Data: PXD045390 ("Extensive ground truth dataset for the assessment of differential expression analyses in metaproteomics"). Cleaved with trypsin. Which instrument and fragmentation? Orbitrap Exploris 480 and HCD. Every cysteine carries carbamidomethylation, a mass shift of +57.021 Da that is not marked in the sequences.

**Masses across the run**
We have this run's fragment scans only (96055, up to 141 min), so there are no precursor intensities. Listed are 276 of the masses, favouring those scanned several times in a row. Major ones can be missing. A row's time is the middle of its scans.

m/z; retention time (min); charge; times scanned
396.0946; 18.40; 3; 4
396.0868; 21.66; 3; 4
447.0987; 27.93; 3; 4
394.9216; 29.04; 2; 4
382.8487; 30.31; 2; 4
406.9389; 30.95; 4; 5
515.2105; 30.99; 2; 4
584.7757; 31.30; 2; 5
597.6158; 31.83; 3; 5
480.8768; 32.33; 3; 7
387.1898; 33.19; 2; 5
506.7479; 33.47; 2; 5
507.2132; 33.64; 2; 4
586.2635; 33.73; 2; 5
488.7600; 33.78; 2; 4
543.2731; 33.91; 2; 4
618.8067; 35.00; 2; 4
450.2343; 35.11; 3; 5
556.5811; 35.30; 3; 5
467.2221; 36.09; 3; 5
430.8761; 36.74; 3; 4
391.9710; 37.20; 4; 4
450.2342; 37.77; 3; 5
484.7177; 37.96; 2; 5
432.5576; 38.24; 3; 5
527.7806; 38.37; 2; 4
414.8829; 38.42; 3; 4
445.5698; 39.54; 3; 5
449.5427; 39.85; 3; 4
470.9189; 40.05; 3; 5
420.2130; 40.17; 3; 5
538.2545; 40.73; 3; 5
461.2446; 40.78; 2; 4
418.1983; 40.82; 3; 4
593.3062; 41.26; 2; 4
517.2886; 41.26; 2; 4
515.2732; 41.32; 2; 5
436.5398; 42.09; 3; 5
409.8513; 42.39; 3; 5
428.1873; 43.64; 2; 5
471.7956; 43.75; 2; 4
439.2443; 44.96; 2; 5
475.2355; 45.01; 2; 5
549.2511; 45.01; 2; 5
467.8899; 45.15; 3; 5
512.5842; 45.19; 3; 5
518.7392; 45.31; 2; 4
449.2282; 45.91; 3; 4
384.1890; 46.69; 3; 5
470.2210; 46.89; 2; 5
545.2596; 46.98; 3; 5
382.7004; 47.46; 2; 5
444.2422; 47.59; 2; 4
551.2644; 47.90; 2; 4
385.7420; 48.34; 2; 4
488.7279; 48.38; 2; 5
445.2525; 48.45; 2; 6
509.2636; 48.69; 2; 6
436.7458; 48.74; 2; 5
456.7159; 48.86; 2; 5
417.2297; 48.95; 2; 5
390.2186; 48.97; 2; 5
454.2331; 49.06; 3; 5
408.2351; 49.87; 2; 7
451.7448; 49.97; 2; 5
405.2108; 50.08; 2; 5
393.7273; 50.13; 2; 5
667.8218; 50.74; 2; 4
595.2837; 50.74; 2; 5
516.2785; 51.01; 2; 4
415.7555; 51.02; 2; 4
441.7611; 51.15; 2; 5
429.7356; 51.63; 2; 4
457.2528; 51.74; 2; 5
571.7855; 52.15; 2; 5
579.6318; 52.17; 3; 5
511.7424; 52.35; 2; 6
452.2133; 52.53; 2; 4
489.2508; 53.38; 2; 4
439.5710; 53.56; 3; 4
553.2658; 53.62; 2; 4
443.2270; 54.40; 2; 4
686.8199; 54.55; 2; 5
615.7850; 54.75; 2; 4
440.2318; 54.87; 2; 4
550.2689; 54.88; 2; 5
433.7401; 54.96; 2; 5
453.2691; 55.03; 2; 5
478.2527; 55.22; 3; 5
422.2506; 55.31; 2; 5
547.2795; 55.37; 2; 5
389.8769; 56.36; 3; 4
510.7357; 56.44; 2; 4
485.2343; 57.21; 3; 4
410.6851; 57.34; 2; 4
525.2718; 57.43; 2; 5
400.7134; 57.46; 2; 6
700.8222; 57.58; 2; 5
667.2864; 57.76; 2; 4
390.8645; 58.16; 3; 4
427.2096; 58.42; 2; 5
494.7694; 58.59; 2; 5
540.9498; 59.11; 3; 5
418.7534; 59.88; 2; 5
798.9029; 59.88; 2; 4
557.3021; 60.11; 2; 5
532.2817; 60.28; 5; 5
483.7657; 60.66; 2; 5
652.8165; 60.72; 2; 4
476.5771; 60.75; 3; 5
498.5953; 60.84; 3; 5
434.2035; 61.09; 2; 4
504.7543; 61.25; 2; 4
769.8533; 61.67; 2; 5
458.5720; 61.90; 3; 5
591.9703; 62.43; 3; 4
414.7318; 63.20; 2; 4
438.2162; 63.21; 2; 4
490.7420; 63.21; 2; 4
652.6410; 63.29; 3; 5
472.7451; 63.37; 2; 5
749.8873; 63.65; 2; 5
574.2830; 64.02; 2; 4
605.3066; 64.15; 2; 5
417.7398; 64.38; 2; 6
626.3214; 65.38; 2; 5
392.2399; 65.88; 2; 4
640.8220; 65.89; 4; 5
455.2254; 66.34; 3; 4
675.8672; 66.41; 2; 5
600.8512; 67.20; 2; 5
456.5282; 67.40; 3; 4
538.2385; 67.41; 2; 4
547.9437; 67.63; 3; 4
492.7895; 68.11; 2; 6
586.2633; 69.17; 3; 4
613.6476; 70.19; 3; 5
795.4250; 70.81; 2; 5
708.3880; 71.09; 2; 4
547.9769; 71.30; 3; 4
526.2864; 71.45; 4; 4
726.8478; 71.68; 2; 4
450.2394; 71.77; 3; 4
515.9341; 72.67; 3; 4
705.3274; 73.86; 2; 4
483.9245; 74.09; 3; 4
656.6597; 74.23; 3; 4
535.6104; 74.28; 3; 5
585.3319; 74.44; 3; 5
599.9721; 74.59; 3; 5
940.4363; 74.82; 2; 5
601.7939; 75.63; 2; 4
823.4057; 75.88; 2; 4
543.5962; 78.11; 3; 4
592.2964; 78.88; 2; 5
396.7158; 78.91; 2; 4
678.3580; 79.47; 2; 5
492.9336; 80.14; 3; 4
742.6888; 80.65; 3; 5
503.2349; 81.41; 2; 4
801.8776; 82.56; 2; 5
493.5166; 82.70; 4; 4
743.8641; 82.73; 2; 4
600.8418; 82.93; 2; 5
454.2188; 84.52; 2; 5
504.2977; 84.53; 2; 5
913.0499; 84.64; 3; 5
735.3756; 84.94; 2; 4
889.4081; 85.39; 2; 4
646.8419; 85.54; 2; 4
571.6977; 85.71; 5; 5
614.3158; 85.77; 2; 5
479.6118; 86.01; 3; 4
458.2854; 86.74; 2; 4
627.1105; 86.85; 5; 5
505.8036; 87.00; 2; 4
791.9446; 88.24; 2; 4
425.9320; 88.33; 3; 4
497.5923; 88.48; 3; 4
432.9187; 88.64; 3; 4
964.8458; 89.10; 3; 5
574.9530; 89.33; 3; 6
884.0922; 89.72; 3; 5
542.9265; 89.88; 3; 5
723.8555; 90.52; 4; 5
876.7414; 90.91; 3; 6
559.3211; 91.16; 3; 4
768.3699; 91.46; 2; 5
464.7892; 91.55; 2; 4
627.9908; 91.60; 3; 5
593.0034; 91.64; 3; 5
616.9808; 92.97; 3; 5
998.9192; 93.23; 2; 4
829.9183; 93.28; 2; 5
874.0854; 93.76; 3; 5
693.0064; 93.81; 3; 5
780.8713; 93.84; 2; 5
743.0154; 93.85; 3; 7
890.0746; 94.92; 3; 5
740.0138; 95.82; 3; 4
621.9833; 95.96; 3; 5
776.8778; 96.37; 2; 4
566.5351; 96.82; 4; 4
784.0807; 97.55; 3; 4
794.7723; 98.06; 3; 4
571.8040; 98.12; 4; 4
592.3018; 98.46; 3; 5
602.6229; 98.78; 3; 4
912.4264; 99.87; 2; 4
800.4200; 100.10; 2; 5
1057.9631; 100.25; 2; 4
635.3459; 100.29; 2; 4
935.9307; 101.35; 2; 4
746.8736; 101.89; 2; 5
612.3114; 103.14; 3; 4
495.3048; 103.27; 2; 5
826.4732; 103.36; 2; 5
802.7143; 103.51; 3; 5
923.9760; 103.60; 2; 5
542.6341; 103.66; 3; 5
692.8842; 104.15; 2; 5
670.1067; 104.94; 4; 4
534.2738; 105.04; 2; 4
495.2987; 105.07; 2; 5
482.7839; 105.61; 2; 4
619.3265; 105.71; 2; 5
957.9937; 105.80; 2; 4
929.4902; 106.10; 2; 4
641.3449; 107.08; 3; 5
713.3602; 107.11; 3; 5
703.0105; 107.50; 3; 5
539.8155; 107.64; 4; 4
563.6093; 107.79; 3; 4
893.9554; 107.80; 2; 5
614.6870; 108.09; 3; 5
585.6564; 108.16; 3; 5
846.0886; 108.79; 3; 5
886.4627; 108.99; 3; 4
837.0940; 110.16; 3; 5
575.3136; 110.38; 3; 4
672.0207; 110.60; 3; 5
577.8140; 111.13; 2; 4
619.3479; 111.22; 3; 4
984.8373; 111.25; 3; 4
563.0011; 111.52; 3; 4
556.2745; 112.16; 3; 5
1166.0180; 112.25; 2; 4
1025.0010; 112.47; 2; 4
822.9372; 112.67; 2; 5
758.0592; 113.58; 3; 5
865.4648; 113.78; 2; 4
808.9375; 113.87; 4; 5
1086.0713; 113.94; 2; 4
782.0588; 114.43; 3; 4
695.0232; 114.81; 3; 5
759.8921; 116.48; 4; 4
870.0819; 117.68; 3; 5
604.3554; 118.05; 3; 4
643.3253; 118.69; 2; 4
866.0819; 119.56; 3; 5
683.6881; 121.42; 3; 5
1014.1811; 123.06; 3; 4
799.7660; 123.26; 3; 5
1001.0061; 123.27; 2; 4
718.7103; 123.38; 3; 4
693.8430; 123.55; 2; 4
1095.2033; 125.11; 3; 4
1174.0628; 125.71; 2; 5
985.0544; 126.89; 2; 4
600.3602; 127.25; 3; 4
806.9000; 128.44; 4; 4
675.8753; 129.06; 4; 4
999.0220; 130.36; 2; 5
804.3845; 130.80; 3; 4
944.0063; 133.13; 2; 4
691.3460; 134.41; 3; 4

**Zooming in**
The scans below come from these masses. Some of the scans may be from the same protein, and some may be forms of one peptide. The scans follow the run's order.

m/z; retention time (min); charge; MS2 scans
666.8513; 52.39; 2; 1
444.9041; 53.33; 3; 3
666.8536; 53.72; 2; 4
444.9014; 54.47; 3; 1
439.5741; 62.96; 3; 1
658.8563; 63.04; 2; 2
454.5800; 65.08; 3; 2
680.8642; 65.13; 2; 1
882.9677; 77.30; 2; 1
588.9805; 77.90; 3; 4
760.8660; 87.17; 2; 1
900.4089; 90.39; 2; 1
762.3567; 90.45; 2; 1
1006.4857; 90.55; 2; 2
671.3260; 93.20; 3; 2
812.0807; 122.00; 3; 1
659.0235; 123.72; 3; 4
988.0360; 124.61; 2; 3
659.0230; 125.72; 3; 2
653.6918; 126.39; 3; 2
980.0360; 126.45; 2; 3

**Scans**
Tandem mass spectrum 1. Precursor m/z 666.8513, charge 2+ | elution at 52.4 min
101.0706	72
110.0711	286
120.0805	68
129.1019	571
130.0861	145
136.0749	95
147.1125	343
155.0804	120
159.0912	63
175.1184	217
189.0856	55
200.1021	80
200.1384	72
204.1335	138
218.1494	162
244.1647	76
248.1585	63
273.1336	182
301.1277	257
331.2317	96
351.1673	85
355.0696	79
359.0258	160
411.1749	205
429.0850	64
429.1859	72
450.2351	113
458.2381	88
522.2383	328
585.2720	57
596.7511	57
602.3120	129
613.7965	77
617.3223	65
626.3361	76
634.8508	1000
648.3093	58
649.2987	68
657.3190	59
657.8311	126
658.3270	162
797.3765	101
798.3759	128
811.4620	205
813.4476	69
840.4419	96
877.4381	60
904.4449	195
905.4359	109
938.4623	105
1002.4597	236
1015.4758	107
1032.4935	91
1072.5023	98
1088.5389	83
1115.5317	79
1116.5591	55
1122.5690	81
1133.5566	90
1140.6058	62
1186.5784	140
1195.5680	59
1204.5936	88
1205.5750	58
Call: KAGAQLLEPM[Oxidation]MK
P(correct): 50%
Other contenders: KAGAQLLEPMM[Oxidation]K, 35%
These differ only in where the modification sits.
Protein: Elongation factor G (fusA, Q1MIE4, Rhizobium johnstonii)
Peak assignments (first sequence): 634.8508 is p-CH4SO++, 129.1019 is y1-H2O, 147.1125 is y1, 522.2383 is y4, 811.4620 is b8, 658.3270 is p-NH3++, 130.0861 is y1-NH3, 1186.5784 is b11, 657.8311 is p-H2O++, 1133.5566 is y10, 1204.5936 is y11, 458.2381 is y4-CH4SO, 1115.5317 is y10-H2O, 101.0706 is Imm-Q, 200.1384 is b2, 813.4476 is y7-CH4SO, 1140.6058 is y11-CH4SO, 877.4381 is y7, 585.2720 is b11-NH3++

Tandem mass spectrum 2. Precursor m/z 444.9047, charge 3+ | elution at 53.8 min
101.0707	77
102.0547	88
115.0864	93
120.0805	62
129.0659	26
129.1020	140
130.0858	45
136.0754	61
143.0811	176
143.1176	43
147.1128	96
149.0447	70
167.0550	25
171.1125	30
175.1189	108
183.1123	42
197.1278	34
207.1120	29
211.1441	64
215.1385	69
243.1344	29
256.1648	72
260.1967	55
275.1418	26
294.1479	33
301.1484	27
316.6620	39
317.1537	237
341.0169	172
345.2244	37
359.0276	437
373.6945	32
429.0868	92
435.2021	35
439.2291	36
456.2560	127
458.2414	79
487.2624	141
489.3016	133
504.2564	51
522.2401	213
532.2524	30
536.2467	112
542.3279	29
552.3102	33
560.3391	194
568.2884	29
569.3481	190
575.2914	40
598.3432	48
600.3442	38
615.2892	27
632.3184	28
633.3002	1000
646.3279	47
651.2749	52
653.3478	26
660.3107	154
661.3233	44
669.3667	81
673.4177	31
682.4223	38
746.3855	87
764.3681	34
Call: KAGAQLLEPMM[Oxidation]K
P(correct): 90%
Other contenders: KAGAQLLEPM[Oxidation]MK, 5%
These differ only in where the modification sits.
Protein: Elongation factor G (fusA, Q1MIE4, Rhizobium johnstonii)
Peak assignments (first sequence): 522.2401 is y4, 129.1020 is y1-H2O, 456.2560 is b5, 147.1128 is y1, 102.0547 is Imm-E, 458.2414 is y4-CH4SO, 101.0707 is Imm-Q, 120.0805 is b3-H2O++, 130.0858 is y1-NH3, 183.1123 is b2-NH3, 682.4223 is b7, 439.2291 is y7++, 764.3681 is y6, 552.3102 is b6-NH3, 294.1479 is y2
Probable co-eluting peptide: M[Oxidation]LRDQLATQLK, charge 3, m/z 444.91; its peaks: 260.1967 is y2, 489.3016 is y4, 532.2524 is b4, 560.3391 is y5, 660.3107 is b5

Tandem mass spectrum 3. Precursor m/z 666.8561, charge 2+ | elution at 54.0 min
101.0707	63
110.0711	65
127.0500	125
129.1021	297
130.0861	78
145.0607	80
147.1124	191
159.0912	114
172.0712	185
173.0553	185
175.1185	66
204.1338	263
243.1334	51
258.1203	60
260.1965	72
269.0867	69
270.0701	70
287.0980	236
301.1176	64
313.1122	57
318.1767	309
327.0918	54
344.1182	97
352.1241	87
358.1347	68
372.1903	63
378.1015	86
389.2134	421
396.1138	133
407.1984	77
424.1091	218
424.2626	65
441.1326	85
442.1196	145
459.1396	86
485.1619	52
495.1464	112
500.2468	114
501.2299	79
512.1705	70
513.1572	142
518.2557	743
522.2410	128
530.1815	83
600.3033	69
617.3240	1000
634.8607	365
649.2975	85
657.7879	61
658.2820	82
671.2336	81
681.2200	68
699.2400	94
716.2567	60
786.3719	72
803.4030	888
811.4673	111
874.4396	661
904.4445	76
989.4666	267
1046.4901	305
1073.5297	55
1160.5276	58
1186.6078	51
Call: KAGAQLLEPM[Oxidation]MK
P(correct): 35%
Other contenders: KAGAQLLEPMM[Oxidation]K, 20%
These differ only in where the modification sits.
Protein: Elongation factor G (fusA, Q1MIE4, Rhizobium johnstonii), if the peptide is right
Peak assignments (first sequence): 129.1021 is y1-H2O, 147.1124 is y1, 522.2410 is y4, 811.4673 is b8, 130.0861 is y1-NH3, 101.0707 is Imm-Q, 1186.6078 is b11
Probable co-eluting peptide: GDNGDAWVEANGK, charge 2, m/z 666.79; its peaks: 173.0553 is b2, 204.1338 is y2, 287.0980 is b3, 318.1767 is y3, 344.1182 is b4, 389.2134 is y4, 518.2557 is y5, 530.1815 is b6, 617.3240 is y6, 803.4030 is y7, 874.4396 is y8, 989.4666 is y9, 1046.4901 is y10, 1160.5276 is y11

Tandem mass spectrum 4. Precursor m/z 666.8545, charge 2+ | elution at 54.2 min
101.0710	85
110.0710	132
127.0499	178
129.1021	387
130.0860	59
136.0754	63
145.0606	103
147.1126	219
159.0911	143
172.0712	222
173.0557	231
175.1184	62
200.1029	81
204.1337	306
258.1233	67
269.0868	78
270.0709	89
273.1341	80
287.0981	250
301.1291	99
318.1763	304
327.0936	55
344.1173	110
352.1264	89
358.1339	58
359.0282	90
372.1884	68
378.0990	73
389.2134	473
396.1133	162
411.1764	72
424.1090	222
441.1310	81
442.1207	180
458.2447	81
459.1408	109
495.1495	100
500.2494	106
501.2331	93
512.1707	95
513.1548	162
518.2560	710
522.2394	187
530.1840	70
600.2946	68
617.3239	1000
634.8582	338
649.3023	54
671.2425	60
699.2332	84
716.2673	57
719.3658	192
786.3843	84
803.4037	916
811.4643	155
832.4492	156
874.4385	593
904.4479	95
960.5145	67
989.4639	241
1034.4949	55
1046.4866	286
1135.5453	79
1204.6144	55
Call: KAGAQLLEPM[Oxidation]MK
P(correct): 55%
Other contenders: KAGAQLLEPMM[Oxidation]K, 35%
These differ only in where the modification sits.
Protein: Elongation factor G (fusA, Q1MIE4, Rhizobium johnstonii)
Peak assignments (first sequence): 129.1021 is y1-H2O, 634.8582 is p-CH4SO++, 147.1126 is y1, 522.2394 is y4, 811.4643 is b8, 101.0710 is Imm-Q, 458.2447 is y4-CH4SO, 130.0860 is y1-NH3, 1204.6144 is y11
Probable co-eluting peptide: GDNGDAWVEANGK, charge 2, m/z 666.79; its peaks: 173.0557 is b2, 204.1337 is y2, 287.0981 is b3, 318.1763 is y3, 344.1173 is b4, 389.2134 is y4, 518.2560 is y5, 530.1840 is b6, 617.3239 is y6, 716.2673 is b7, 803.4037 is y7, 874.4385 is y8, 989.4639 is y9, 1046.4866 is y10

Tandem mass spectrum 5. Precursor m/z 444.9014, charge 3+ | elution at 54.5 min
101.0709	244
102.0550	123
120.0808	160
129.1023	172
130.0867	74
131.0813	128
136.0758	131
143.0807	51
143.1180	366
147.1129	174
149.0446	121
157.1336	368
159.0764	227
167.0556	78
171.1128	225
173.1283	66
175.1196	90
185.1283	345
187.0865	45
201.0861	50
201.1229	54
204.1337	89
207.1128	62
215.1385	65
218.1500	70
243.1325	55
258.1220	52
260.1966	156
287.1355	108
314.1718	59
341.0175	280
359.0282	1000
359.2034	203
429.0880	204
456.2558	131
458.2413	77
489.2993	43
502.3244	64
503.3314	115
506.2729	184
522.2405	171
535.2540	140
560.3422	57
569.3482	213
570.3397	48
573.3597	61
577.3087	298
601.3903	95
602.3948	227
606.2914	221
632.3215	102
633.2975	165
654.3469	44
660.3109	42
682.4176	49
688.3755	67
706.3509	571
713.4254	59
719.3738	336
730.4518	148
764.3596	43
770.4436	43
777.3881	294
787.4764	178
Call: KAGAQLLEPMM[Oxidation]K
P(correct): 45%
Other contenders: KAGAQLLEPM[Oxidation]MK, 40%
These differ only in where the modification sits.
Protein: Elongation factor G (fusA, Q1MIE4, Rhizobium johnstonii)
Peak assignments (first sequence): 101.0709 is Imm-Q, 569.3482 is b6, 147.1129 is y1, 129.1023 is y1-H2O, 522.2405 is y4, 120.0808 is b3-H2O++, 456.2558 is b5, 102.0550 is Imm-E, 458.2413 is y4-CH4SO, 130.0867 is y1-NH3, 682.4176 is b7, 764.3596 is y6

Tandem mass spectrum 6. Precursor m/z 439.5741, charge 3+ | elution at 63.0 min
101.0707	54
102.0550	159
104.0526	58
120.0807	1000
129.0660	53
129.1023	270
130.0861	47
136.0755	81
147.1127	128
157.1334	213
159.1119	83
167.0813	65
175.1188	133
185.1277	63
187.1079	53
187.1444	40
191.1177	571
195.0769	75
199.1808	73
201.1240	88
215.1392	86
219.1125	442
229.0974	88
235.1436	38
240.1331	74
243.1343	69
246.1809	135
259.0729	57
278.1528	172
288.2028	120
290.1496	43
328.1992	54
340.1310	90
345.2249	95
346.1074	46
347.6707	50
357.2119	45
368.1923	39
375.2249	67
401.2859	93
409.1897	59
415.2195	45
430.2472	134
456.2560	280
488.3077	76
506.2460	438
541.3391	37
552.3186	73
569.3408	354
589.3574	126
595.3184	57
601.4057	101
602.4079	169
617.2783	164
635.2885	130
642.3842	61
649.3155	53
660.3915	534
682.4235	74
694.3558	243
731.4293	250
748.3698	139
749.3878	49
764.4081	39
Compared with scan 2, the neutral mass is about 15.99 Da lighter. Recurring here: that scan's b5, b7 and y1. Shifted by that mass: scan 2's y2 to 278.1528, y4 to 506.2460, y6 to 748.3698.
Call: KAGAQLLEPMMK
P(correct): 99%
Protein: Elongation factor G (fusA, Q1MIE4, Rhizobium johnstonii)
Peak assignments: 120.0807 is b3-H2O++, 506.2460 is y4, 569.3408 is b6, 456.2560 is b5, 129.1023 is y1-H2O, 278.1528 is y2, 617.2783 is y5-H2O, 102.0550 is Imm-E, 748.3698 is y6, 635.2885 is y5, 147.1127 is y1, 240.1331 is b3-NH3, 682.4235 is b7, 552.3186 is b6-NH3, 409.1897 is y3, 104.0526 is Imm-M, 101.0707 is Imm-Q, 328.1992 is b4, 130.0861 is y1-NH3

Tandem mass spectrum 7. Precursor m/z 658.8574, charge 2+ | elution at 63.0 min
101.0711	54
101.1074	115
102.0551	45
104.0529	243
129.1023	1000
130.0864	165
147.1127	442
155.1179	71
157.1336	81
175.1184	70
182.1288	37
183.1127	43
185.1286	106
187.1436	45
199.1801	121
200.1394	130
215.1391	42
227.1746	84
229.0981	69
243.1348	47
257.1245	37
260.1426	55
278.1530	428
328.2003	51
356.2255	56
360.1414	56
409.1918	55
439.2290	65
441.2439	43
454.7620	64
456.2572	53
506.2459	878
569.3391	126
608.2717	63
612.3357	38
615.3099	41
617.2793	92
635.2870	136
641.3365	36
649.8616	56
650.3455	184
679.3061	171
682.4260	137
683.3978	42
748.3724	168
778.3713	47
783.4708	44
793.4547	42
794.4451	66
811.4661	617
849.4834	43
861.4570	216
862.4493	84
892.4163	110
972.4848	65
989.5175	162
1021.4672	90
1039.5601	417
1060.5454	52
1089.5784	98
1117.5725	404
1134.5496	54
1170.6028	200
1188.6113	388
Same neutral mass as scan 6, in a different charge state and at about the same time. Shared peaks include that scan's b6, b7, y1, y2, y3, y4, y5 and y6.
Call: KAGAQLLEPMMK
P(correct): 99%
Protein: Elongation factor G (fusA, Q1MIE4, Rhizobium johnstonii)
Peak assignments: 129.1023 is y1-H2O, 506.2459 is y4, 811.4661 is b8, 147.1127 is y1, 278.1530 is y2, 1039.5601 is b10, 1117.5725 is y10, 1188.6113 is y11, 104.0529 is Imm-M, 861.4570 is y7, 1170.6028 is b11, 650.3455 is p-NH3++, 748.3724 is y6, 130.0864 is y1-NH3, 989.5175 is y8, 682.4260 is b7, 635.2870 is y5, 200.1394 is b2, 569.3391 is b6, 199.1801 is int LL-CO, 101.1074 is a1, 617.2793 is y5-H2O, 227.1746 is int LL, 229.0981 is int PM, 794.4451 is b8-NH3, 439.2290 is b5-NH3, 972.4848 is y8-NH3, 454.7620 is b9++, 360.1414 is int PMM, 409.1918 is y3, 260.1426 is y2-H2O, 101.0711 is Imm-Q, 456.2572 is b5, 1060.5454 is y9, 328.2003 is b4, 243.1348 is int LE, 102.0551 is Imm-E, 783.4708 is a8, 183.1127 is b2-NH3, 215.1391 is int LE-CO, 793.4547 is b8-H2O, 182.1288 is b2-H2O, 257.1245 is int GAQ
Probable co-eluting peptide: ALLENVAGEM[Oxidation]GAK, charge 2, m/z 659.84; its peaks: 185.1286 is b2, 608.2717 is y6, 679.3061 is y7, 778.3713 is y8, 892.4163 is y9, 1021.4672 is y10, 1134.5496 is y11

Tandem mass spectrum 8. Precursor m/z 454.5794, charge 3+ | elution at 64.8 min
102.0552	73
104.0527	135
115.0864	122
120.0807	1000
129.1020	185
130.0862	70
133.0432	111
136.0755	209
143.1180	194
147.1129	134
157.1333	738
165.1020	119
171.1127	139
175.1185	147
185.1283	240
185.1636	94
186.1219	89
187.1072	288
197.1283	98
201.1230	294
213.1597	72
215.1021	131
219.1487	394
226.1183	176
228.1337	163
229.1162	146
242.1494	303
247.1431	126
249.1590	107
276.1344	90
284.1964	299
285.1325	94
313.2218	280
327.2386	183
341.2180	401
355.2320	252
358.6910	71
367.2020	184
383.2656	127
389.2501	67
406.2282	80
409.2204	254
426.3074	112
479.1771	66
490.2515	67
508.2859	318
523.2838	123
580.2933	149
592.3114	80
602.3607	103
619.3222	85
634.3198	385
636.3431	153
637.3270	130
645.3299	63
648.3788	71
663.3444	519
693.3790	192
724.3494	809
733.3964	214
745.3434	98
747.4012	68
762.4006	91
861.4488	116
Call: VEATVGAPQVAYR as its M+1 isotope
P(correct): 99%
Protein: Elongation factor G (fusA, Q1MIE4, Rhizobium johnstonii)
Peak assignments: 508.2859 is y4, 201.1230 is a2, 409.2204 is y3, 733.3964 is y6, 136.0755 is Imm-Y, 367.2020 is y6++, 636.3431 is y5, 175.1185 is y1, 229.1162 is b2, 861.4488 is y8, 619.3222 is y5-NH3, 102.0552 is Imm-E, 358.6910 is y6-NH3++

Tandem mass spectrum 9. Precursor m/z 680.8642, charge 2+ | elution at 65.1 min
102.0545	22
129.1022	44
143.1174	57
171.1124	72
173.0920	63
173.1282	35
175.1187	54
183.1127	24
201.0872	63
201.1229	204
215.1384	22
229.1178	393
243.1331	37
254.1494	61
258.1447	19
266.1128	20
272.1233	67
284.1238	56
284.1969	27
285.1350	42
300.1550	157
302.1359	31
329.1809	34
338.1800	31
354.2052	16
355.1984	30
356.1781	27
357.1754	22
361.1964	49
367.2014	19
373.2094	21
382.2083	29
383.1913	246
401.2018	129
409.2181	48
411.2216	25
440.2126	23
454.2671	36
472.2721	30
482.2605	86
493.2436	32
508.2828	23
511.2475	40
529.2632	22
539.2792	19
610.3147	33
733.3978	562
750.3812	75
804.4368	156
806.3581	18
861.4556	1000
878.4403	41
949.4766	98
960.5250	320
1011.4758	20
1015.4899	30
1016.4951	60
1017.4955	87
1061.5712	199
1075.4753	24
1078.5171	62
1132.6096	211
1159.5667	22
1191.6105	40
Call: VEATVGAPQVAYR
P(correct): 99%
Protein: Elongation factor G (fusA, Q1MIE4, Rhizobium johnstonii)
Peak assignments: 861.4556 is y8, 733.3978 is y6, 229.1178 is b2, 960.5250 is y9, 383.1913 is b4-H2O, 1132.6096 is y11, 201.1229 is a2, 1061.5712 is y10, 300.1550 is b3, 804.4368 is y7, 401.2018 is b4, 482.2605 is b5-H2O, 173.0920 is int AT, 201.0872 is int EA, 284.1238 is int EAT-H2O, 175.1187 is y1, 409.2181 is y3, 329.1809 is int ATVG, 610.3147 is b7-H2O, 302.1359 is int EAT, 338.1800 is y2, 508.2828 is y4, 102.0545 is Imm-E, 373.2094 is a4, 258.1447 is int TVG, 367.2014 is y6++, 539.2792 is b6-H2O
Probable co-eluting peptide: AVLEAQGSIMTNK, charge 2, m/z 681.36; its peaks: 171.1124 is b2, 284.1969 is b3, 493.2436 is y4, 750.3812 is y7, 878.4403 is y8, 949.4766 is y9, 1078.5171 is y10

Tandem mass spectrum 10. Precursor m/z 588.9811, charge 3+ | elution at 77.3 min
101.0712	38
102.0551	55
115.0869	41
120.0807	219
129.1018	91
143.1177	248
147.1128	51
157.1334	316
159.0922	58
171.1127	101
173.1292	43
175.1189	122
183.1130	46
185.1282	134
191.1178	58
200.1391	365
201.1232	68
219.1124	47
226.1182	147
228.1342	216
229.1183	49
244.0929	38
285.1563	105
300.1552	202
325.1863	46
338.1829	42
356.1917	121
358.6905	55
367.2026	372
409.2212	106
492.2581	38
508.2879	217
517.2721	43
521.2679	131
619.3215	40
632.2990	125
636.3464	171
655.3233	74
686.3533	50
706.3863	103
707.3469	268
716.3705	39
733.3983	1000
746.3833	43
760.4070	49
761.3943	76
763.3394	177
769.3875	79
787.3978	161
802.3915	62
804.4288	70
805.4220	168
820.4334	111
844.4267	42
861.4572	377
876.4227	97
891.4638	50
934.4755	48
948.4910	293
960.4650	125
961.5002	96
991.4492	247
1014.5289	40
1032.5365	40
Relative to scan 9, the neutral mass is about 404.21 Da heavier. The peaks in common include scan 9's y1, y2, y3, y4, y6, y6++, y7 and y8.
Call: EFKVEATVGAPQVAYR
P(correct): 99%
Protein: Elongation factor G (fusA, Q1MIE4, Rhizobium johnstonii)
Peak assignments: 733.3983 is y6, 861.4572 is y8, 367.2026 is y6++, 200.1391 is int QV-CO, 143.1177 is int VA-CO, 120.0807 is Imm-F, 508.2879 is y4, 228.1342 is int QV, 300.1552 is int VEA, 636.3464 is y5, 787.3978 is b7-H2O, 226.1182 is int PQ, 175.1189 is y1, 409.2212 is y3, 171.1127 is int VA, 961.5002 is b9, 804.4288 is y7, 201.1232 is int TV, 358.6905 is y6-NH3++, 102.0551 is a1, 686.3533 is b6-H2O, 229.1183 is int VE, 325.1863 is int PQV, 183.1130 is int TV-H2O, 173.1292 is int TV-CO, 844.4267 is y8-NH3, 338.1829 is y2, 1014.5289 is b10-H2O, 1032.5365 is b10, 619.3215 is y5-NH3, 716.3705 is y6-NH3, 101.0712 is Imm-Q

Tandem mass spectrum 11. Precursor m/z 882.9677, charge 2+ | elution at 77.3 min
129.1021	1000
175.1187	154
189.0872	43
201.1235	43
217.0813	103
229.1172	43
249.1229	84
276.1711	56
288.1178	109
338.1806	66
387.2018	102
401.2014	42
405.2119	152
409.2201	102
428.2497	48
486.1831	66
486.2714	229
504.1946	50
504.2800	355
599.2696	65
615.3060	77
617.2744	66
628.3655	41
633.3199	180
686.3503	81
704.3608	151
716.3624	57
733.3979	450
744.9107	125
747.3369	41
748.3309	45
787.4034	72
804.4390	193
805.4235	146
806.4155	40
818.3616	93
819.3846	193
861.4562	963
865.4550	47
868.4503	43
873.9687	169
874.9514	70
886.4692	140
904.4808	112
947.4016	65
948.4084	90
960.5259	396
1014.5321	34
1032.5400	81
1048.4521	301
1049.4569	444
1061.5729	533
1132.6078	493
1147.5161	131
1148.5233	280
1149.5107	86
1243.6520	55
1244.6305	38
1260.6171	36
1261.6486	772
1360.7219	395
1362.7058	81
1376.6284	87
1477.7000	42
The same neutral mass as scan 10, at another charge and at about the same time. The peaks in common include that scan's b10, y1, y2, y3, y6, y7 and y8.
Call: EFKVEATVGAPQVAYR
P(correct): 99%
Protein: Elongation factor G (fusA, Q1MIE4, Rhizobium johnstonii)
Peak assignments: 861.4562 is y8, 1261.6486 is y12, 1061.5729 is y10, 1132.6078 is y11, 733.3979 is y6, 960.5259 is y9, 1360.7219 is y13, 504.2800 is b4, 486.2714 is b4-H2O, 804.4390 is y7, 633.3199 is b5, 873.9687 is p-H2O++, 175.1187 is y1, 405.2119 is b3, 704.3608 is b6, 886.4692 is b8-H2O, 744.9107 is y14++, 904.4808 is b8, 409.2201 is y3, 387.2018 is b3-H2O, 249.1229 is a2, 1032.5400 is b10, 686.3503 is b6-H2O, 615.3060 is b5-H2O, 787.4034 is b7-H2O, 338.1806 is y2, 276.1711 is int FK, 1243.6520 is y12-H2O, 428.2497 is int KVEA, 229.1172 is int VE, 201.1235 is int TV, 401.2014 is int VEAT, 1244.6305 is y12-NH3, 1014.5321 is b10-H2O
Probable co-eluting peptide: SEATDLVTEADEQAER, charge 2, m/z 882.40; its peaks: 217.0813 is b2, 288.1178 is b3, 504.1946 is b5, 617.2744 is b6, 818.3616 is y7, 947.4016 is y8, 1048.4521 is y9, 1147.5161 is y10

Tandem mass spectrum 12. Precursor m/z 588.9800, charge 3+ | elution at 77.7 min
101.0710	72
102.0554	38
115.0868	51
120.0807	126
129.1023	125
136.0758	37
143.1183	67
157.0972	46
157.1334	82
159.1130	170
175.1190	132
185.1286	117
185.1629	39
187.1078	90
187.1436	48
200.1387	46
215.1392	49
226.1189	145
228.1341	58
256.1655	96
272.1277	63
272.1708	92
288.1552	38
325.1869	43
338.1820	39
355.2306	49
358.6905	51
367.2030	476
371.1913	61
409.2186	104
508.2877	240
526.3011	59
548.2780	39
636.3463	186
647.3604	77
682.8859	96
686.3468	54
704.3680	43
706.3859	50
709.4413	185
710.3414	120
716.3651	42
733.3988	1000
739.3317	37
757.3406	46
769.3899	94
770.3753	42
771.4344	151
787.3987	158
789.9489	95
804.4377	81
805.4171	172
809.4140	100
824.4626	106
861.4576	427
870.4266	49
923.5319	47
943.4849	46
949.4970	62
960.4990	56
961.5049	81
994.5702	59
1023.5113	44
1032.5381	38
The same neutral mass as scan 11, at another charge and at about the same time. Shared peaks include that scan's b6, b10, y1, y2, y3, y6, y7 and y8.
Call: EFKVEATVGAPQVAYR
P(correct): 99%
Protein: Elongation factor G (fusA, Q1MIE4, Rhizobium johnstonii)
Peak assignments: 733.3988 is y6, 367.2030 is y6++, 861.4576 is y8, 508.2877 is y4, 636.3463 is y5, 787.3987 is b7-H2O, 226.1189 is int PQ, 175.1190 is y1, 120.0807 is Imm-F, 129.1023 is int VG-CO, 409.2186 is y3, 804.4377 is y7, 961.5049 is b9, 101.0710 is Imm-Q, 228.1341 is int QV, 686.3468 is b6-H2O, 358.6905 is y6-NH3++, 157.0972 is int VG, 200.1387 is int QV-CO, 943.4849 is b9-H2O, 704.3680 is b6, 325.1869 is int PQV, 338.1820 is y2, 102.0554 is a1, 1032.5381 is b10, 136.0758 is Imm-Y
Probable co-eluting peptide: ALAVDPQPVLR, charge 2, m/z 589.85; its peaks: 185.1286 is b2, 256.1655 is b3, 824.4626 is y7, 923.5319 is y8, 994.5702 is y9

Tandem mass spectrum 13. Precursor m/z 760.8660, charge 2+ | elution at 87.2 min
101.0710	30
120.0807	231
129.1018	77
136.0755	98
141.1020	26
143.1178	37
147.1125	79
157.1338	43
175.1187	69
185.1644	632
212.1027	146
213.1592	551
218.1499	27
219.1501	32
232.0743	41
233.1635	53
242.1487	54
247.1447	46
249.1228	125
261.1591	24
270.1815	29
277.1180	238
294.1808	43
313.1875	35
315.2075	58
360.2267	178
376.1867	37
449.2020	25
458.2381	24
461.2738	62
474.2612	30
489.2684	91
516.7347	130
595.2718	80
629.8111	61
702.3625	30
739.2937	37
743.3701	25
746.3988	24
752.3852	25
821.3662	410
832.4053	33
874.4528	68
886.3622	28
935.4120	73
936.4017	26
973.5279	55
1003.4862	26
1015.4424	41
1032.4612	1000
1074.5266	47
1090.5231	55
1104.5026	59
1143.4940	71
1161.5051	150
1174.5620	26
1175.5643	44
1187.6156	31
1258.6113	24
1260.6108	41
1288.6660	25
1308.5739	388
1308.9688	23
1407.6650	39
Call: IVFEPNPEGDEFK
P(correct): 99%
Protein: Elongation factor G (fusA, Q1MIE4, Rhizobium johnstonii)
Peak assignments: 1032.4612 is y9, 185.1644 is a2, 213.1592 is b2, 821.3662 is y7, 1308.5739 is y11, 277.1180 is int FE, 120.0807 is Imm-F, 360.2267 is b3, 1161.5051 is y10, 212.1027 is int PN, 516.7347 is y9++, 249.1228 is int FE-CO, 489.2684 is b4, 595.2718 is y5, 147.1125 is y1, 129.1018 is y1-H2O, 935.4120 is y8, 1143.4940 is y10-H2O, 461.2738 is a4, 247.1447 is int VF, 294.1808 is y2, 1015.4424 is y9-NH3, 376.1867 is int VFE, 219.1501 is int VF-CO

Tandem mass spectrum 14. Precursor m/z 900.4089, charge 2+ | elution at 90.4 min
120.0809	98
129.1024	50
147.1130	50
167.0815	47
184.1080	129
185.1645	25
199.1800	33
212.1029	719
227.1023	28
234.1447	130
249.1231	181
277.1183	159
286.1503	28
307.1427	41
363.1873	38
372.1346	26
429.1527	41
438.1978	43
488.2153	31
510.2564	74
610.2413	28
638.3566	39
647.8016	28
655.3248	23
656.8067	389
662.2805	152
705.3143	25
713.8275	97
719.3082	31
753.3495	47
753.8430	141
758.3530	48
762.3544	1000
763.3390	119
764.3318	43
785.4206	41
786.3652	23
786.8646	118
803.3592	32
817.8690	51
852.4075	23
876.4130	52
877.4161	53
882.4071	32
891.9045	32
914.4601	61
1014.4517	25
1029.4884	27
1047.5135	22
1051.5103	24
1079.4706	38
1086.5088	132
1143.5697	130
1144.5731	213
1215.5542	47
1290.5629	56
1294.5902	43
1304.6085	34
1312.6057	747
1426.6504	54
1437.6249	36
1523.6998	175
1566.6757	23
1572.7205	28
Call: FEPNPEGDEFKFESK
P(correct): 99%
Protein: Elongation factor G (fusA, Q1MIE4, Rhizobium johnstonii)
Peak assignments: 762.3544 is y13++, 1312.6057 is y11, 212.1029 is int PN, 656.8067 is y11++, 249.1231 is a2, 1523.6998 is y13, 277.1183 is b2, 753.8430 is y13-NH3++, 1086.5088 is y9, 234.1447 is y2, 184.1080 is int PN-CO, 120.0809 is Imm-F, 713.8275 is y12++, 510.2564 is y4, 914.4601 is y7, 1290.5629 is b11, 1426.6504 is y12, 817.8690 is y14-H2O++, 129.1024 is y1-H2O, 147.1130 is y1, 753.3495 is y13-H2O++, 1215.5542 is y10, 1294.5902 is y11-H2O, 438.1978 is int EPNP, 785.4206 is y6, 638.3566 is y5, 363.1873 is y3, 1437.6249 is b12, 891.9045 is p-NH3++, 488.2153 is b4, 227.1023 is int EP, 647.8016 is y11-H2O++, 1029.4884 is y8, 705.3143 is y12-NH3++, 1566.6757 is b13

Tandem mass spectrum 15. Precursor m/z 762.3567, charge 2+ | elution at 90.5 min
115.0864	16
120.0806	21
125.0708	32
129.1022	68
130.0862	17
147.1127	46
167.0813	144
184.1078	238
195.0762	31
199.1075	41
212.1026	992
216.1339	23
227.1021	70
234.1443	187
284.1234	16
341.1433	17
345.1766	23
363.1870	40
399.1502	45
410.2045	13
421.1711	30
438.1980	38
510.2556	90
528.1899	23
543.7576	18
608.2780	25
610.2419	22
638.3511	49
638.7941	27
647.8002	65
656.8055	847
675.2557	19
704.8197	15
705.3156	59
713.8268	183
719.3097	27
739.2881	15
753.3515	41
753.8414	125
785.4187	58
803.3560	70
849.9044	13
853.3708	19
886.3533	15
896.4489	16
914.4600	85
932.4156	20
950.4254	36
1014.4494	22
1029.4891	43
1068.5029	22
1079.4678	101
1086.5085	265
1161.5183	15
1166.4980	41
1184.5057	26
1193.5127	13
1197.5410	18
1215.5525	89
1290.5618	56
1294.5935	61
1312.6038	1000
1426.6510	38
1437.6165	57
Relative to scan 14, this peptide measures about 276.10 Da lighter. Recurring here: that scan's y7, y8, y9, y10, y11, y11++, y12 and y12++. Moved by the same mass: scan 14's b11 to 1014.4494 (b9 here), b12 to 1161.5183 (b10 here), b13 to 1290.5618 (b11 here).
Call: PNPEGDEFKFESK
P(correct): 99%
Protein: Elongation factor G (fusA, Q1MIE4, Rhizobium johnstonii)
Peak assignments: 1312.6038 is y11, 212.1026 is b2, 656.8055 is y11++, 1086.5085 is y9, 184.1078 is a2, 234.1443 is y2, 713.8268 is y12++, 753.8414 is p-NH3++, 510.2556 is y4, 1215.5525 is y10, 914.4600 is y7, 227.1021 is int PE, 129.1022 is y1-H2O, 647.8002 is y11-H2O++, 1294.5935 is y11-H2O, 705.3156 is y12-NH3++, 785.4187 is y6, 1290.5618 is b11, 638.3511 is y5, 147.1127 is y1, 399.1502 is int PEGD, 1029.4891 is y8, 753.3515 is p-H2O++, 199.1075 is int PE-CO, 363.1870 is y3, 438.1980 is b4, 1426.6510 is y12, 195.0762 is b2-NH3, 421.1711 is b4-NH3, 608.2780 is y10++, 528.1899 is int PEGDE, 345.1766 is y3-H2O, 216.1339 is y2-H2O, 1014.4494 is b9, 610.2419 is b6, 1068.5029 is y9-H2O, 120.0806 is Imm-F, 1197.5410 is y10-H2O, 543.7576 is y9++, 130.0862 is y1-NH3, 341.1433 is int NPE, 284.1234 is int PEG, 896.4489 is y7-H2O, 886.3533 is b8, 1161.5183 is b10, 739.2881 is b7, 704.8197 is y12-H2O++, 410.2045 is a4

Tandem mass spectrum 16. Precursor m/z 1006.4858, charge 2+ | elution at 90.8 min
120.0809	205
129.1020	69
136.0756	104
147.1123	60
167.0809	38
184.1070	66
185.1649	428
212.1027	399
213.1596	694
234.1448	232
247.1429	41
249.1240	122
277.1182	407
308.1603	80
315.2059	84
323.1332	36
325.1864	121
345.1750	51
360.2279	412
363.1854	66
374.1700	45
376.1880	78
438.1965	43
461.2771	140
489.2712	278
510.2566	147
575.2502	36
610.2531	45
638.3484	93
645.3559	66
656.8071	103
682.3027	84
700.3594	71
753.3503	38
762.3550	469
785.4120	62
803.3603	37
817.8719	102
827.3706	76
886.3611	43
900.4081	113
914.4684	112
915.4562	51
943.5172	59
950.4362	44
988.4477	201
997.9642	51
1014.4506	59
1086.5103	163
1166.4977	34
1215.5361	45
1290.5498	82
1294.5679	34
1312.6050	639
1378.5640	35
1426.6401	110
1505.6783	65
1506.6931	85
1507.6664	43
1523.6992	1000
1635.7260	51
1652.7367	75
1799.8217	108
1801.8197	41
Relative to scan 14, the neutral mass is about 212.15 Da heavier. The peaks in common include scan 14's y7, y9, y10, y11, y11++, y12, y13 and y13++. Moved by the same mass: that scan's b2 to 489.2712 (b4 here), b4 to 700.3594 (b6 here).
Call: IVFEPNPEGDEFKFESK
P(correct): 99%
Protein: Elongation factor G (fusA, Q1MIE4, Rhizobium johnstonii)
Peak assignments: 1523.6992 is y13, 213.1596 is b2, 1312.6050 is y11, 762.3550 is y13++, 185.1649 is a2, 360.2279 is b3, 277.1182 is int FE, 212.1027 is int PN, 489.2712 is b4, 234.1448 is y2, 120.0809 is Imm-F, 1086.5103 is y9, 510.2566 is y4, 461.2771 is a4, 249.1240 is int FE-CO, 900.4081 is y15++, 914.4684 is y7, 1426.6401 is y12, 1799.8217 is y15, 656.8071 is y11++, 817.8719 is y14-H2O++, 638.3484 is y5, 1506.6931 is y13-NH3, 376.1880 is int VFE, 1652.7367 is y14, 700.3594 is b6, 129.1020 is y1-H2O, 184.1070 is int PN-CO, 363.1854 is y3, 1505.6783 is y13-H2O, 785.4120 is y6, 147.1123 is y1, 345.1750 is y3-H2O, 997.9642 is p-NH3++, 1635.7260 is y14-NH3, 374.1700 is int FEP, 1215.5361 is y10, 438.1965 is int EPNP, 247.1429 is int VF, 753.3503 is y13-H2O++

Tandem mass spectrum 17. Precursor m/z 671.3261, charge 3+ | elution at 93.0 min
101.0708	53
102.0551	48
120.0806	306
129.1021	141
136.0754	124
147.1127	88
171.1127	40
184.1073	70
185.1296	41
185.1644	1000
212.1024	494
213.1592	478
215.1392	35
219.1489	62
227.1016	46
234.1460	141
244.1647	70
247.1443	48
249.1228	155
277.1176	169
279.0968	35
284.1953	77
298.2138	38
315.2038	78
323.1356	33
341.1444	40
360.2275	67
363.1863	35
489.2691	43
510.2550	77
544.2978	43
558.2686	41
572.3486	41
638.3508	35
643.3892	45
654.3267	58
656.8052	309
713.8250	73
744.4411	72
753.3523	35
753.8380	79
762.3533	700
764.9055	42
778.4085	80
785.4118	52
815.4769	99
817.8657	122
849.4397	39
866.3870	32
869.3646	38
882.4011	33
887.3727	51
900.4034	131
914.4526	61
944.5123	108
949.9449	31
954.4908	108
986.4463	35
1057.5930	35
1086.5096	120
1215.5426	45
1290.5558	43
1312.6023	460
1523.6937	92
The same neutral mass as scan 16, in a different charge state, but 2 min later. Recurring here: scan 16's y7, y9, y10, y11, y11++, y13, y13++ and y15++.
Call: IVFEPNPEGDEFKFESK
P(correct): 99%
Protein: Elongation factor G (fusA, Q1MIE4, Rhizobium johnstonii)
Peak assignments: 185.1644 is a2, 762.3533 is y13++, 212.1024 is int PN, 213.1592 is b2, 1312.6023 is y11, 656.8052 is y11++, 120.0806 is Imm-F, 277.1176 is int FE, 249.1228 is int FE-CO, 129.1021 is y1-H2O, 234.1460 is y2, 900.4034 is y15++, 817.8657 is y14-H2O++, 1086.5096 is y9, 1523.6937 is y13, 147.1127 is y1, 753.8380 is y13-NH3++, 510.2550 is y4, 713.8250 is y12++, 184.1073 is int PN-CO, 360.2275 is b3, 219.1489 is int VF-CO, 914.4526 is y7, 785.4118 is y6, 247.1443 is int VF, 102.0551 is Imm-E, 227.1016 is int EP, 1215.5426 is y10, 489.2691 is b4, 341.1444 is int EPN, 638.3508 is y5, 753.3523 is y13-H2O++, 363.1863 is y3, 323.1356 is int EPN-H2O, 949.9449 is y16++

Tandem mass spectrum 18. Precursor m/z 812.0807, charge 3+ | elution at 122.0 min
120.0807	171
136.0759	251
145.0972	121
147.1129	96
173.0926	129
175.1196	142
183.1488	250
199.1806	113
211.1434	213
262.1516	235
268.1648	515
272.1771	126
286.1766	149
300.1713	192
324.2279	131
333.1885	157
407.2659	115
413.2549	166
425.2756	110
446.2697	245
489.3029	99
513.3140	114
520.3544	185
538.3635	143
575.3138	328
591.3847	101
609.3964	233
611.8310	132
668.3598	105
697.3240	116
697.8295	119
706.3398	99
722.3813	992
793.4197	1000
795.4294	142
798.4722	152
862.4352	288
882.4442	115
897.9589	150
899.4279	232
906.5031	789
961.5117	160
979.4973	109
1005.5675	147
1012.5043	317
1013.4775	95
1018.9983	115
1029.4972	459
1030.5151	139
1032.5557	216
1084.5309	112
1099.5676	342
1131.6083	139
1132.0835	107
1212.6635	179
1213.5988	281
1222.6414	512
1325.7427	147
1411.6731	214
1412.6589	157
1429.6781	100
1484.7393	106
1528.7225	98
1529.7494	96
Call: ATLIDGAFHDVDSSVLAFEIASR
P(correct): 99%
Protein: Elongation factor G (fusA, Q1MIE4, Rhizobium johnstonii)
Peak assignments: 793.4197 is y7, 722.3813 is y6, 906.5031 is y8, 268.1648 is b3-H2O, 575.3138 is y5, 446.2697 is y4, 262.1516 is y2, 120.0807 is Imm-F, 333.1885 is y3, 286.1766 is b3, 1005.5675 is y9, 175.1196 is y1, 173.0926 is b2, 145.0972 is a2, 1429.6781 is b14, 706.3398 is b14-H2O++, 1528.7225 is b15
Probable co-eluting peptide: LPQNVNFSEIAPILCAGVTTYK, charge 3, m/z 812.43; its peaks: 147.1129 is y1, 211.1434 is b2, 668.3598 is y6, 899.4279 is y8, 1029.4972 is b9, 1222.6414 is y11

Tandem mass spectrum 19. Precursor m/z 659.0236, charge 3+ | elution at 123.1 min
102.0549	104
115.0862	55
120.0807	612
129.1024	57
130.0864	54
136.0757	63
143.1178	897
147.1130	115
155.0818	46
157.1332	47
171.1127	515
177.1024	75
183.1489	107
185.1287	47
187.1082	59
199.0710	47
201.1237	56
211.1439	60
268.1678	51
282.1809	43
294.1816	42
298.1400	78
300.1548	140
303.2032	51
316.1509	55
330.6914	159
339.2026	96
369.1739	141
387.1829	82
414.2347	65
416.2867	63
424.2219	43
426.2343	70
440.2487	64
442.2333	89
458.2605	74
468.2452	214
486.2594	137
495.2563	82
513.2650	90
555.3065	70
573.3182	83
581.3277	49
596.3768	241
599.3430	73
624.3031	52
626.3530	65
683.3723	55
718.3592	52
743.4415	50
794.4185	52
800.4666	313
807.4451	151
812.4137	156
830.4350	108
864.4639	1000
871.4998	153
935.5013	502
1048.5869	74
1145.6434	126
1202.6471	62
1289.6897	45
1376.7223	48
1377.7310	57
Call: GIESVLSSGPLAGFPM[Oxidation]LGVK
P(correct): 99%
Protein: Elongation factor G (fusA, Q1MIE4, Rhizobium johnstonii)
Peak assignments: 864.4639 is y8, 143.1178 is a2, 120.0807 is Imm-F, 171.1127 is b2, 935.5013 is y9, 800.4666 is y8-CH4SO, 596.3768 is y6-CH4SO, 330.6914 is y6++, 812.4137 is b9-H2O, 871.4998 is y9-CH4SO, 807.4451 is y7, 369.1739 is b4-H2O, 300.1548 is b3, 486.2594 is b5, 1145.6434 is y11, 147.1130 is y1, 830.4350 is b9, 183.1489 is int PL-CO, 102.0549 is Imm-E, 339.2026 is int GPLA, 573.3182 is y11++, 387.1829 is b4, 298.1400 is int ESV-H2O, 458.2605 is a5, 1048.5869 is y10, 599.3430 is b6, 416.2867 is y4, 1202.6471 is y12, 211.1439 is int PL, 187.1082 is int SV, 1377.7310 is y14 iso1, 129.1024 is y1-H2O, 201.1237 is int LS, 316.1509 is int ESV, 130.0864 is y1-NH3, 303.2032 is y3, 268.1678 is int GPL, 743.4415 is y7-CH4SO, 581.3277 is b6-H2O, 1376.7223 is y14, 185.1287 is int LA, 157.1332 is int LA-CO, 155.0818 is int GP, 1289.6897 is y13, 424.2219 is y8-NH3++, 282.1809 is int PLA

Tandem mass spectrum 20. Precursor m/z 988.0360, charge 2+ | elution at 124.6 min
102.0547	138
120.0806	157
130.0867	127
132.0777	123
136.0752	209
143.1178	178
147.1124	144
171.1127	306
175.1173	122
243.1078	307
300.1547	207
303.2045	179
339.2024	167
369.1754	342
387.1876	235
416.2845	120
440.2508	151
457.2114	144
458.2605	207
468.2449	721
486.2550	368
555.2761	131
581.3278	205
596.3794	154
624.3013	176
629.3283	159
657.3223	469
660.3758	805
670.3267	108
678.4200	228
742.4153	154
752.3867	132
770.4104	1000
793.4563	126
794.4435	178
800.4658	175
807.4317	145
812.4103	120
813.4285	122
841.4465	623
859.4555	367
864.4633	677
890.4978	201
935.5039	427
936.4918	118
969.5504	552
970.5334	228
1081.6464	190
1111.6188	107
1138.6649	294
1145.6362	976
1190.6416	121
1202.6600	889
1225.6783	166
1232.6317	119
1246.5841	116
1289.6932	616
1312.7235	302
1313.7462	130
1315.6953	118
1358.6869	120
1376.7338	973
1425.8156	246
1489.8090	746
The same neutral mass as scan 19, in a different charge state, but 2 min later. Recurring here: scan 19's y4, y7, y8, y9, y11, y12, y13 and y14.
Call: GIESVLSSGPLAGFPM[Oxidation]LGVK
P(correct): 99%
Protein: Elongation factor G (fusA, Q1MIE4, Rhizobium johnstonii)
Peak assignments: 1145.6362 is y11, 1376.7338 is y14, 1202.6600 is y12, 660.3758 is y6, 1489.8090 is y15, 468.2449 is b5-H2O, 864.4633 is y8, 1289.6932 is y13, 935.5039 is y9, 486.2550 is b5, 369.1754 is b4-H2O, 171.1127 is b2, 1312.7235 is y14-CH4SO, 1138.6649 is y12-CH4SO, 1425.8156 is y15-CH4SO, 387.1876 is b4, 458.2605 is a5, 300.1547 is b3, 581.3278 is b6-H2O, 1081.6464 is y11-CH4SO, 303.2045 is y3, 143.1178 is a2, 800.4658 is y8-CH4SO, 339.2024 is int GPLA, 120.0806 is Imm-F, 596.3794 is y6-CH4SO, 807.4317 is y7, 147.1124 is y1, 102.0547 is Imm-E, 130.0867 is y1-NH3, 812.4103 is b9-H2O, 416.2845 is y4, 1315.6953 is b14

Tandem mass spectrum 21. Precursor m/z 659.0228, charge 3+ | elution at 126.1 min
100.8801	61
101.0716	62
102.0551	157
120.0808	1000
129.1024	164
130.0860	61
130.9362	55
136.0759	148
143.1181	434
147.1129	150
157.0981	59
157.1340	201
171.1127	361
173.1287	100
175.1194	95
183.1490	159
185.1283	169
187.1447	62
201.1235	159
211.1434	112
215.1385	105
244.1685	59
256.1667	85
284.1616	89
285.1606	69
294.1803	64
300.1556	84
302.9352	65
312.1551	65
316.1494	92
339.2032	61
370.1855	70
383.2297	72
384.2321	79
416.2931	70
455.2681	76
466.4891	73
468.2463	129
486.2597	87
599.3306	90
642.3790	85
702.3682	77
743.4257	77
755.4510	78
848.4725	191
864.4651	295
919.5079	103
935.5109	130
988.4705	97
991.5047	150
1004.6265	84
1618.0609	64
The same precursor as scan 19, but 3 min later. Recurring here: that scan's b2, b3, b5, b6, y1, y4, y8 and y9.
Call: GIESVLSSGPLAGFPM[Oxidation]LGVK
P(correct): 90%
Protein: Elongation factor G (fusA, Q1MIE4, Rhizobium johnstonii)
Peak assignments: 120.0808 is Imm-F, 143.1181 is a2, 171.1127 is b2, 864.4651 is y8, 157.1340 is int LA-CO, 185.1283 is int LA, 129.1024 is y1-H2O, 183.1490 is int PL-CO, 201.1235 is int LS, 102.0551 is Imm-E, 147.1129 is y1, 935.5109 is y9, 468.2463 is y9++, 211.1434 is int PL, 173.1287 is int LS-CO, 316.1494 is int ESV, 599.3306 is b6, 486.2597 is b5, 300.1556 is b3, 416.2931 is y4, 130.0860 is y1-NH3, 339.2032 is int GPLA, 157.0981 is int GV

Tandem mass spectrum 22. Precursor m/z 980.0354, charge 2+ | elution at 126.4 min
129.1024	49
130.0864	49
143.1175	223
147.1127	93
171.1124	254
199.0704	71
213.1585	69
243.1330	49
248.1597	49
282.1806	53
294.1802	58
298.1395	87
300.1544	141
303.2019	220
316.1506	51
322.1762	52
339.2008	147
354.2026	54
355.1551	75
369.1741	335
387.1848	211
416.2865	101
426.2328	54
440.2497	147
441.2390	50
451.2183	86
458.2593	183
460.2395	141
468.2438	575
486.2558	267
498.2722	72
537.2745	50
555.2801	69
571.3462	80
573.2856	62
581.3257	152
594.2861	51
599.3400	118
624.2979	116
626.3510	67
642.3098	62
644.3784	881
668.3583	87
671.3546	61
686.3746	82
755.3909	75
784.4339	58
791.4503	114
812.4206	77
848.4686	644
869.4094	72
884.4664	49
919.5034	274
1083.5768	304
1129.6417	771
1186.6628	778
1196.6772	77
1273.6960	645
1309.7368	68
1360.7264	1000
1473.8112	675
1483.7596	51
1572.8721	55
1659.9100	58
Against scan 21, the neutral mass is about 15.99 Da lighter. Shared peaks include that scan's b2, b3, b5, b6, y1 and y4. Moved by the same mass: scan 21's y8 to 848.4686, y9 to 919.5034.
Call: GIESVLSSGPLAGFPMLGVK
P(correct): 99%
Protein: Elongation factor G (fusA, Q1MIE4, Rhizobium johnstonii)
Peak assignments: 1360.7264 is y14, 644.3784 is y6, 1186.6628 is y12, 1129.6417 is y11, 1473.8112 is y15, 1273.6960 is y13, 848.4686 is y8, 468.2438 is b5-H2O, 369.1741 is b4-H2O, 919.5034 is y9, 486.2558 is b5, 171.1124 is b2, 143.1175 is a2, 303.2019 is y3, 387.1848 is b4, 458.2593 is a5, 581.3257 is b6-H2O, 339.2008 is int GPLA, 300.1544 is b3, 599.3400 is b6, 791.4503 is y7, 416.2865 is y4, 147.1127 is y1, 298.1395 is int ESV-H2O, 668.3583 is b7-H2O, 686.3746 is b7, 571.3462 is a6, 812.4206 is b9-H2O, 755.3909 is b8-H2O, 498.2722 is int PMLGV, 213.1585 is int VL, 1659.9100 is y17, 1572.8721 is y16, 282.1806 is int PLA, 316.1506 is int ESV, 129.1024 is y1-H2O, 130.0864 is y1-NH3, 243.1330 is int IE

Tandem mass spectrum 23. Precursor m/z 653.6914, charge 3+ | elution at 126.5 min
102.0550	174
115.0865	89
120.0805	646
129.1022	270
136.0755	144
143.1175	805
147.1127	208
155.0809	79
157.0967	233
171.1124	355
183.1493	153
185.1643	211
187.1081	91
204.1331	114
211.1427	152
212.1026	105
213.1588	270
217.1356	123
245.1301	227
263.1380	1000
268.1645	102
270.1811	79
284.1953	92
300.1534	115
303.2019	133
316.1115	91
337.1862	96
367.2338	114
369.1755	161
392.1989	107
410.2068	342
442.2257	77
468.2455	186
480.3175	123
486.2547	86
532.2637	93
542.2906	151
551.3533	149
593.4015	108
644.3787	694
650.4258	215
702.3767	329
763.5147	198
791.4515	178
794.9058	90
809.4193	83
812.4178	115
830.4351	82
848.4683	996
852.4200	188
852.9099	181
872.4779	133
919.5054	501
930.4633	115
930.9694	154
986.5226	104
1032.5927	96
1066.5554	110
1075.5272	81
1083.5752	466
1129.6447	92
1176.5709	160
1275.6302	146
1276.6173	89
The same neutral mass as scan 22, in a different charge state and at about the same time. Shared peaks include scan 22's b5, y1, y3, y6, y7, y8, y9 and y11.
Call: GIESVLSSGPLAGFPMLGVK
P(correct): 99%
Protein: Elongation factor G (fusA, Q1MIE4, Rhizobium johnstonii)
Peak assignments: 848.4683 is y8, 143.1175 is a2, 644.3787 is y6, 120.0805 is Imm-F, 919.5054 is y9, 171.1124 is b2, 129.1022 is y1-H2O, 157.0967 is int GV, 245.1301 is int FP, 147.1127 is y1, 468.2455 is b5-H2O, 791.4515 is y7, 102.0550 is Imm-E, 369.1755 is b4-H2O, 183.1493 is int PL-CO, 211.1427 is int PL, 303.2019 is y3, 300.1534 is b3, 812.4178 is b9-H2O, 268.1645 is int GPL, 1032.5927 is y10, 1129.6447 is y11, 187.1081 is int SV, 486.2547 is b5, 270.1811 is int LGV, 155.0809 is int GP
Probable co-eluting peptide: VLAPLGVLLPNGLGLNVDGK, charge 3, m/z 653.72; its peaks: 204.1331 is y2, 213.1588 is b2, 284.1953 is b3, 551.3533 is b6, 650.4258 is b7, 702.3767 is y7, 872.4779 is y9, 986.5226 is y10, 1083.5752 is y11

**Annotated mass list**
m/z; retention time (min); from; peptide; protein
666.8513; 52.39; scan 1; KAGAQLLEPM[Oxidation]MK (site uncertain); fusA
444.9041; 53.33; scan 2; KAGAQLLEPMM[Oxidation]K (site uncertain); fusA
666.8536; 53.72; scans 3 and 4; KAGAQLLEPM[Oxidation]MK (site uncertain); fusA
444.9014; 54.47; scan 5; KAGAQLLEPMM[Oxidation]K (site uncertain); fusA
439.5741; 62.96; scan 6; KAGAQLLEPMMK; fusA
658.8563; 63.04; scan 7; KAGAQLLEPMMK; fusA
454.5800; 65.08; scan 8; VEATVGAPQVAYR as its M+1 isotope; fusA
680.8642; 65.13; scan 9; VEATVGAPQVAYR; fusA
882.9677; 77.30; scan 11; EFKVEATVGAPQVAYR; fusA
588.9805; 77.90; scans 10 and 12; EFKVEATVGAPQVAYR; fusA
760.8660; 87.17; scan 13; IVFEPNPEGDEFK; fusA
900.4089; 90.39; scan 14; FEPNPEGDEFKFESK; fusA
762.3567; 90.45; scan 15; PNPEGDEFKFESK; fusA
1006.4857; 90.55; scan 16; IVFEPNPEGDEFKFESK; fusA
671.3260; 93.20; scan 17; IVFEPNPEGDEFKFESK; fusA
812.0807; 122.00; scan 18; ATLIDGAFHDVDSSVLAFEIASR; fusA
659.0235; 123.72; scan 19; GIESVLSSGPLAGFPM[Oxidation]LGVK; fusA
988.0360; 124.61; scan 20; GIESVLSSGPLAGFPM[Oxidation]LGVK; fusA
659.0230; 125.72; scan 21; GIESVLSSGPLAGFPM[Oxidation]LGVK; fusA
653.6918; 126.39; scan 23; GIESVLSSGPLAGFPMLGVK; fusA
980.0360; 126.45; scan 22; GIESVLSSGPLAGFPMLGVK; fusA

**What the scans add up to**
- Scans 1, 2, 4, 5, 6, 7, 8, 9, 10, 11, 12, 13, 14, 15, 16, 17, 18, 19, 20, 21, 22 and 23: 9 peptides of Elongation factor G (fusA, Q1MIE4, Rhizobium johnstonii). These scans cover residues 473-488, 516-532, 549-591 and 600-611 of its 699 residues. Scan 3 may belong here too.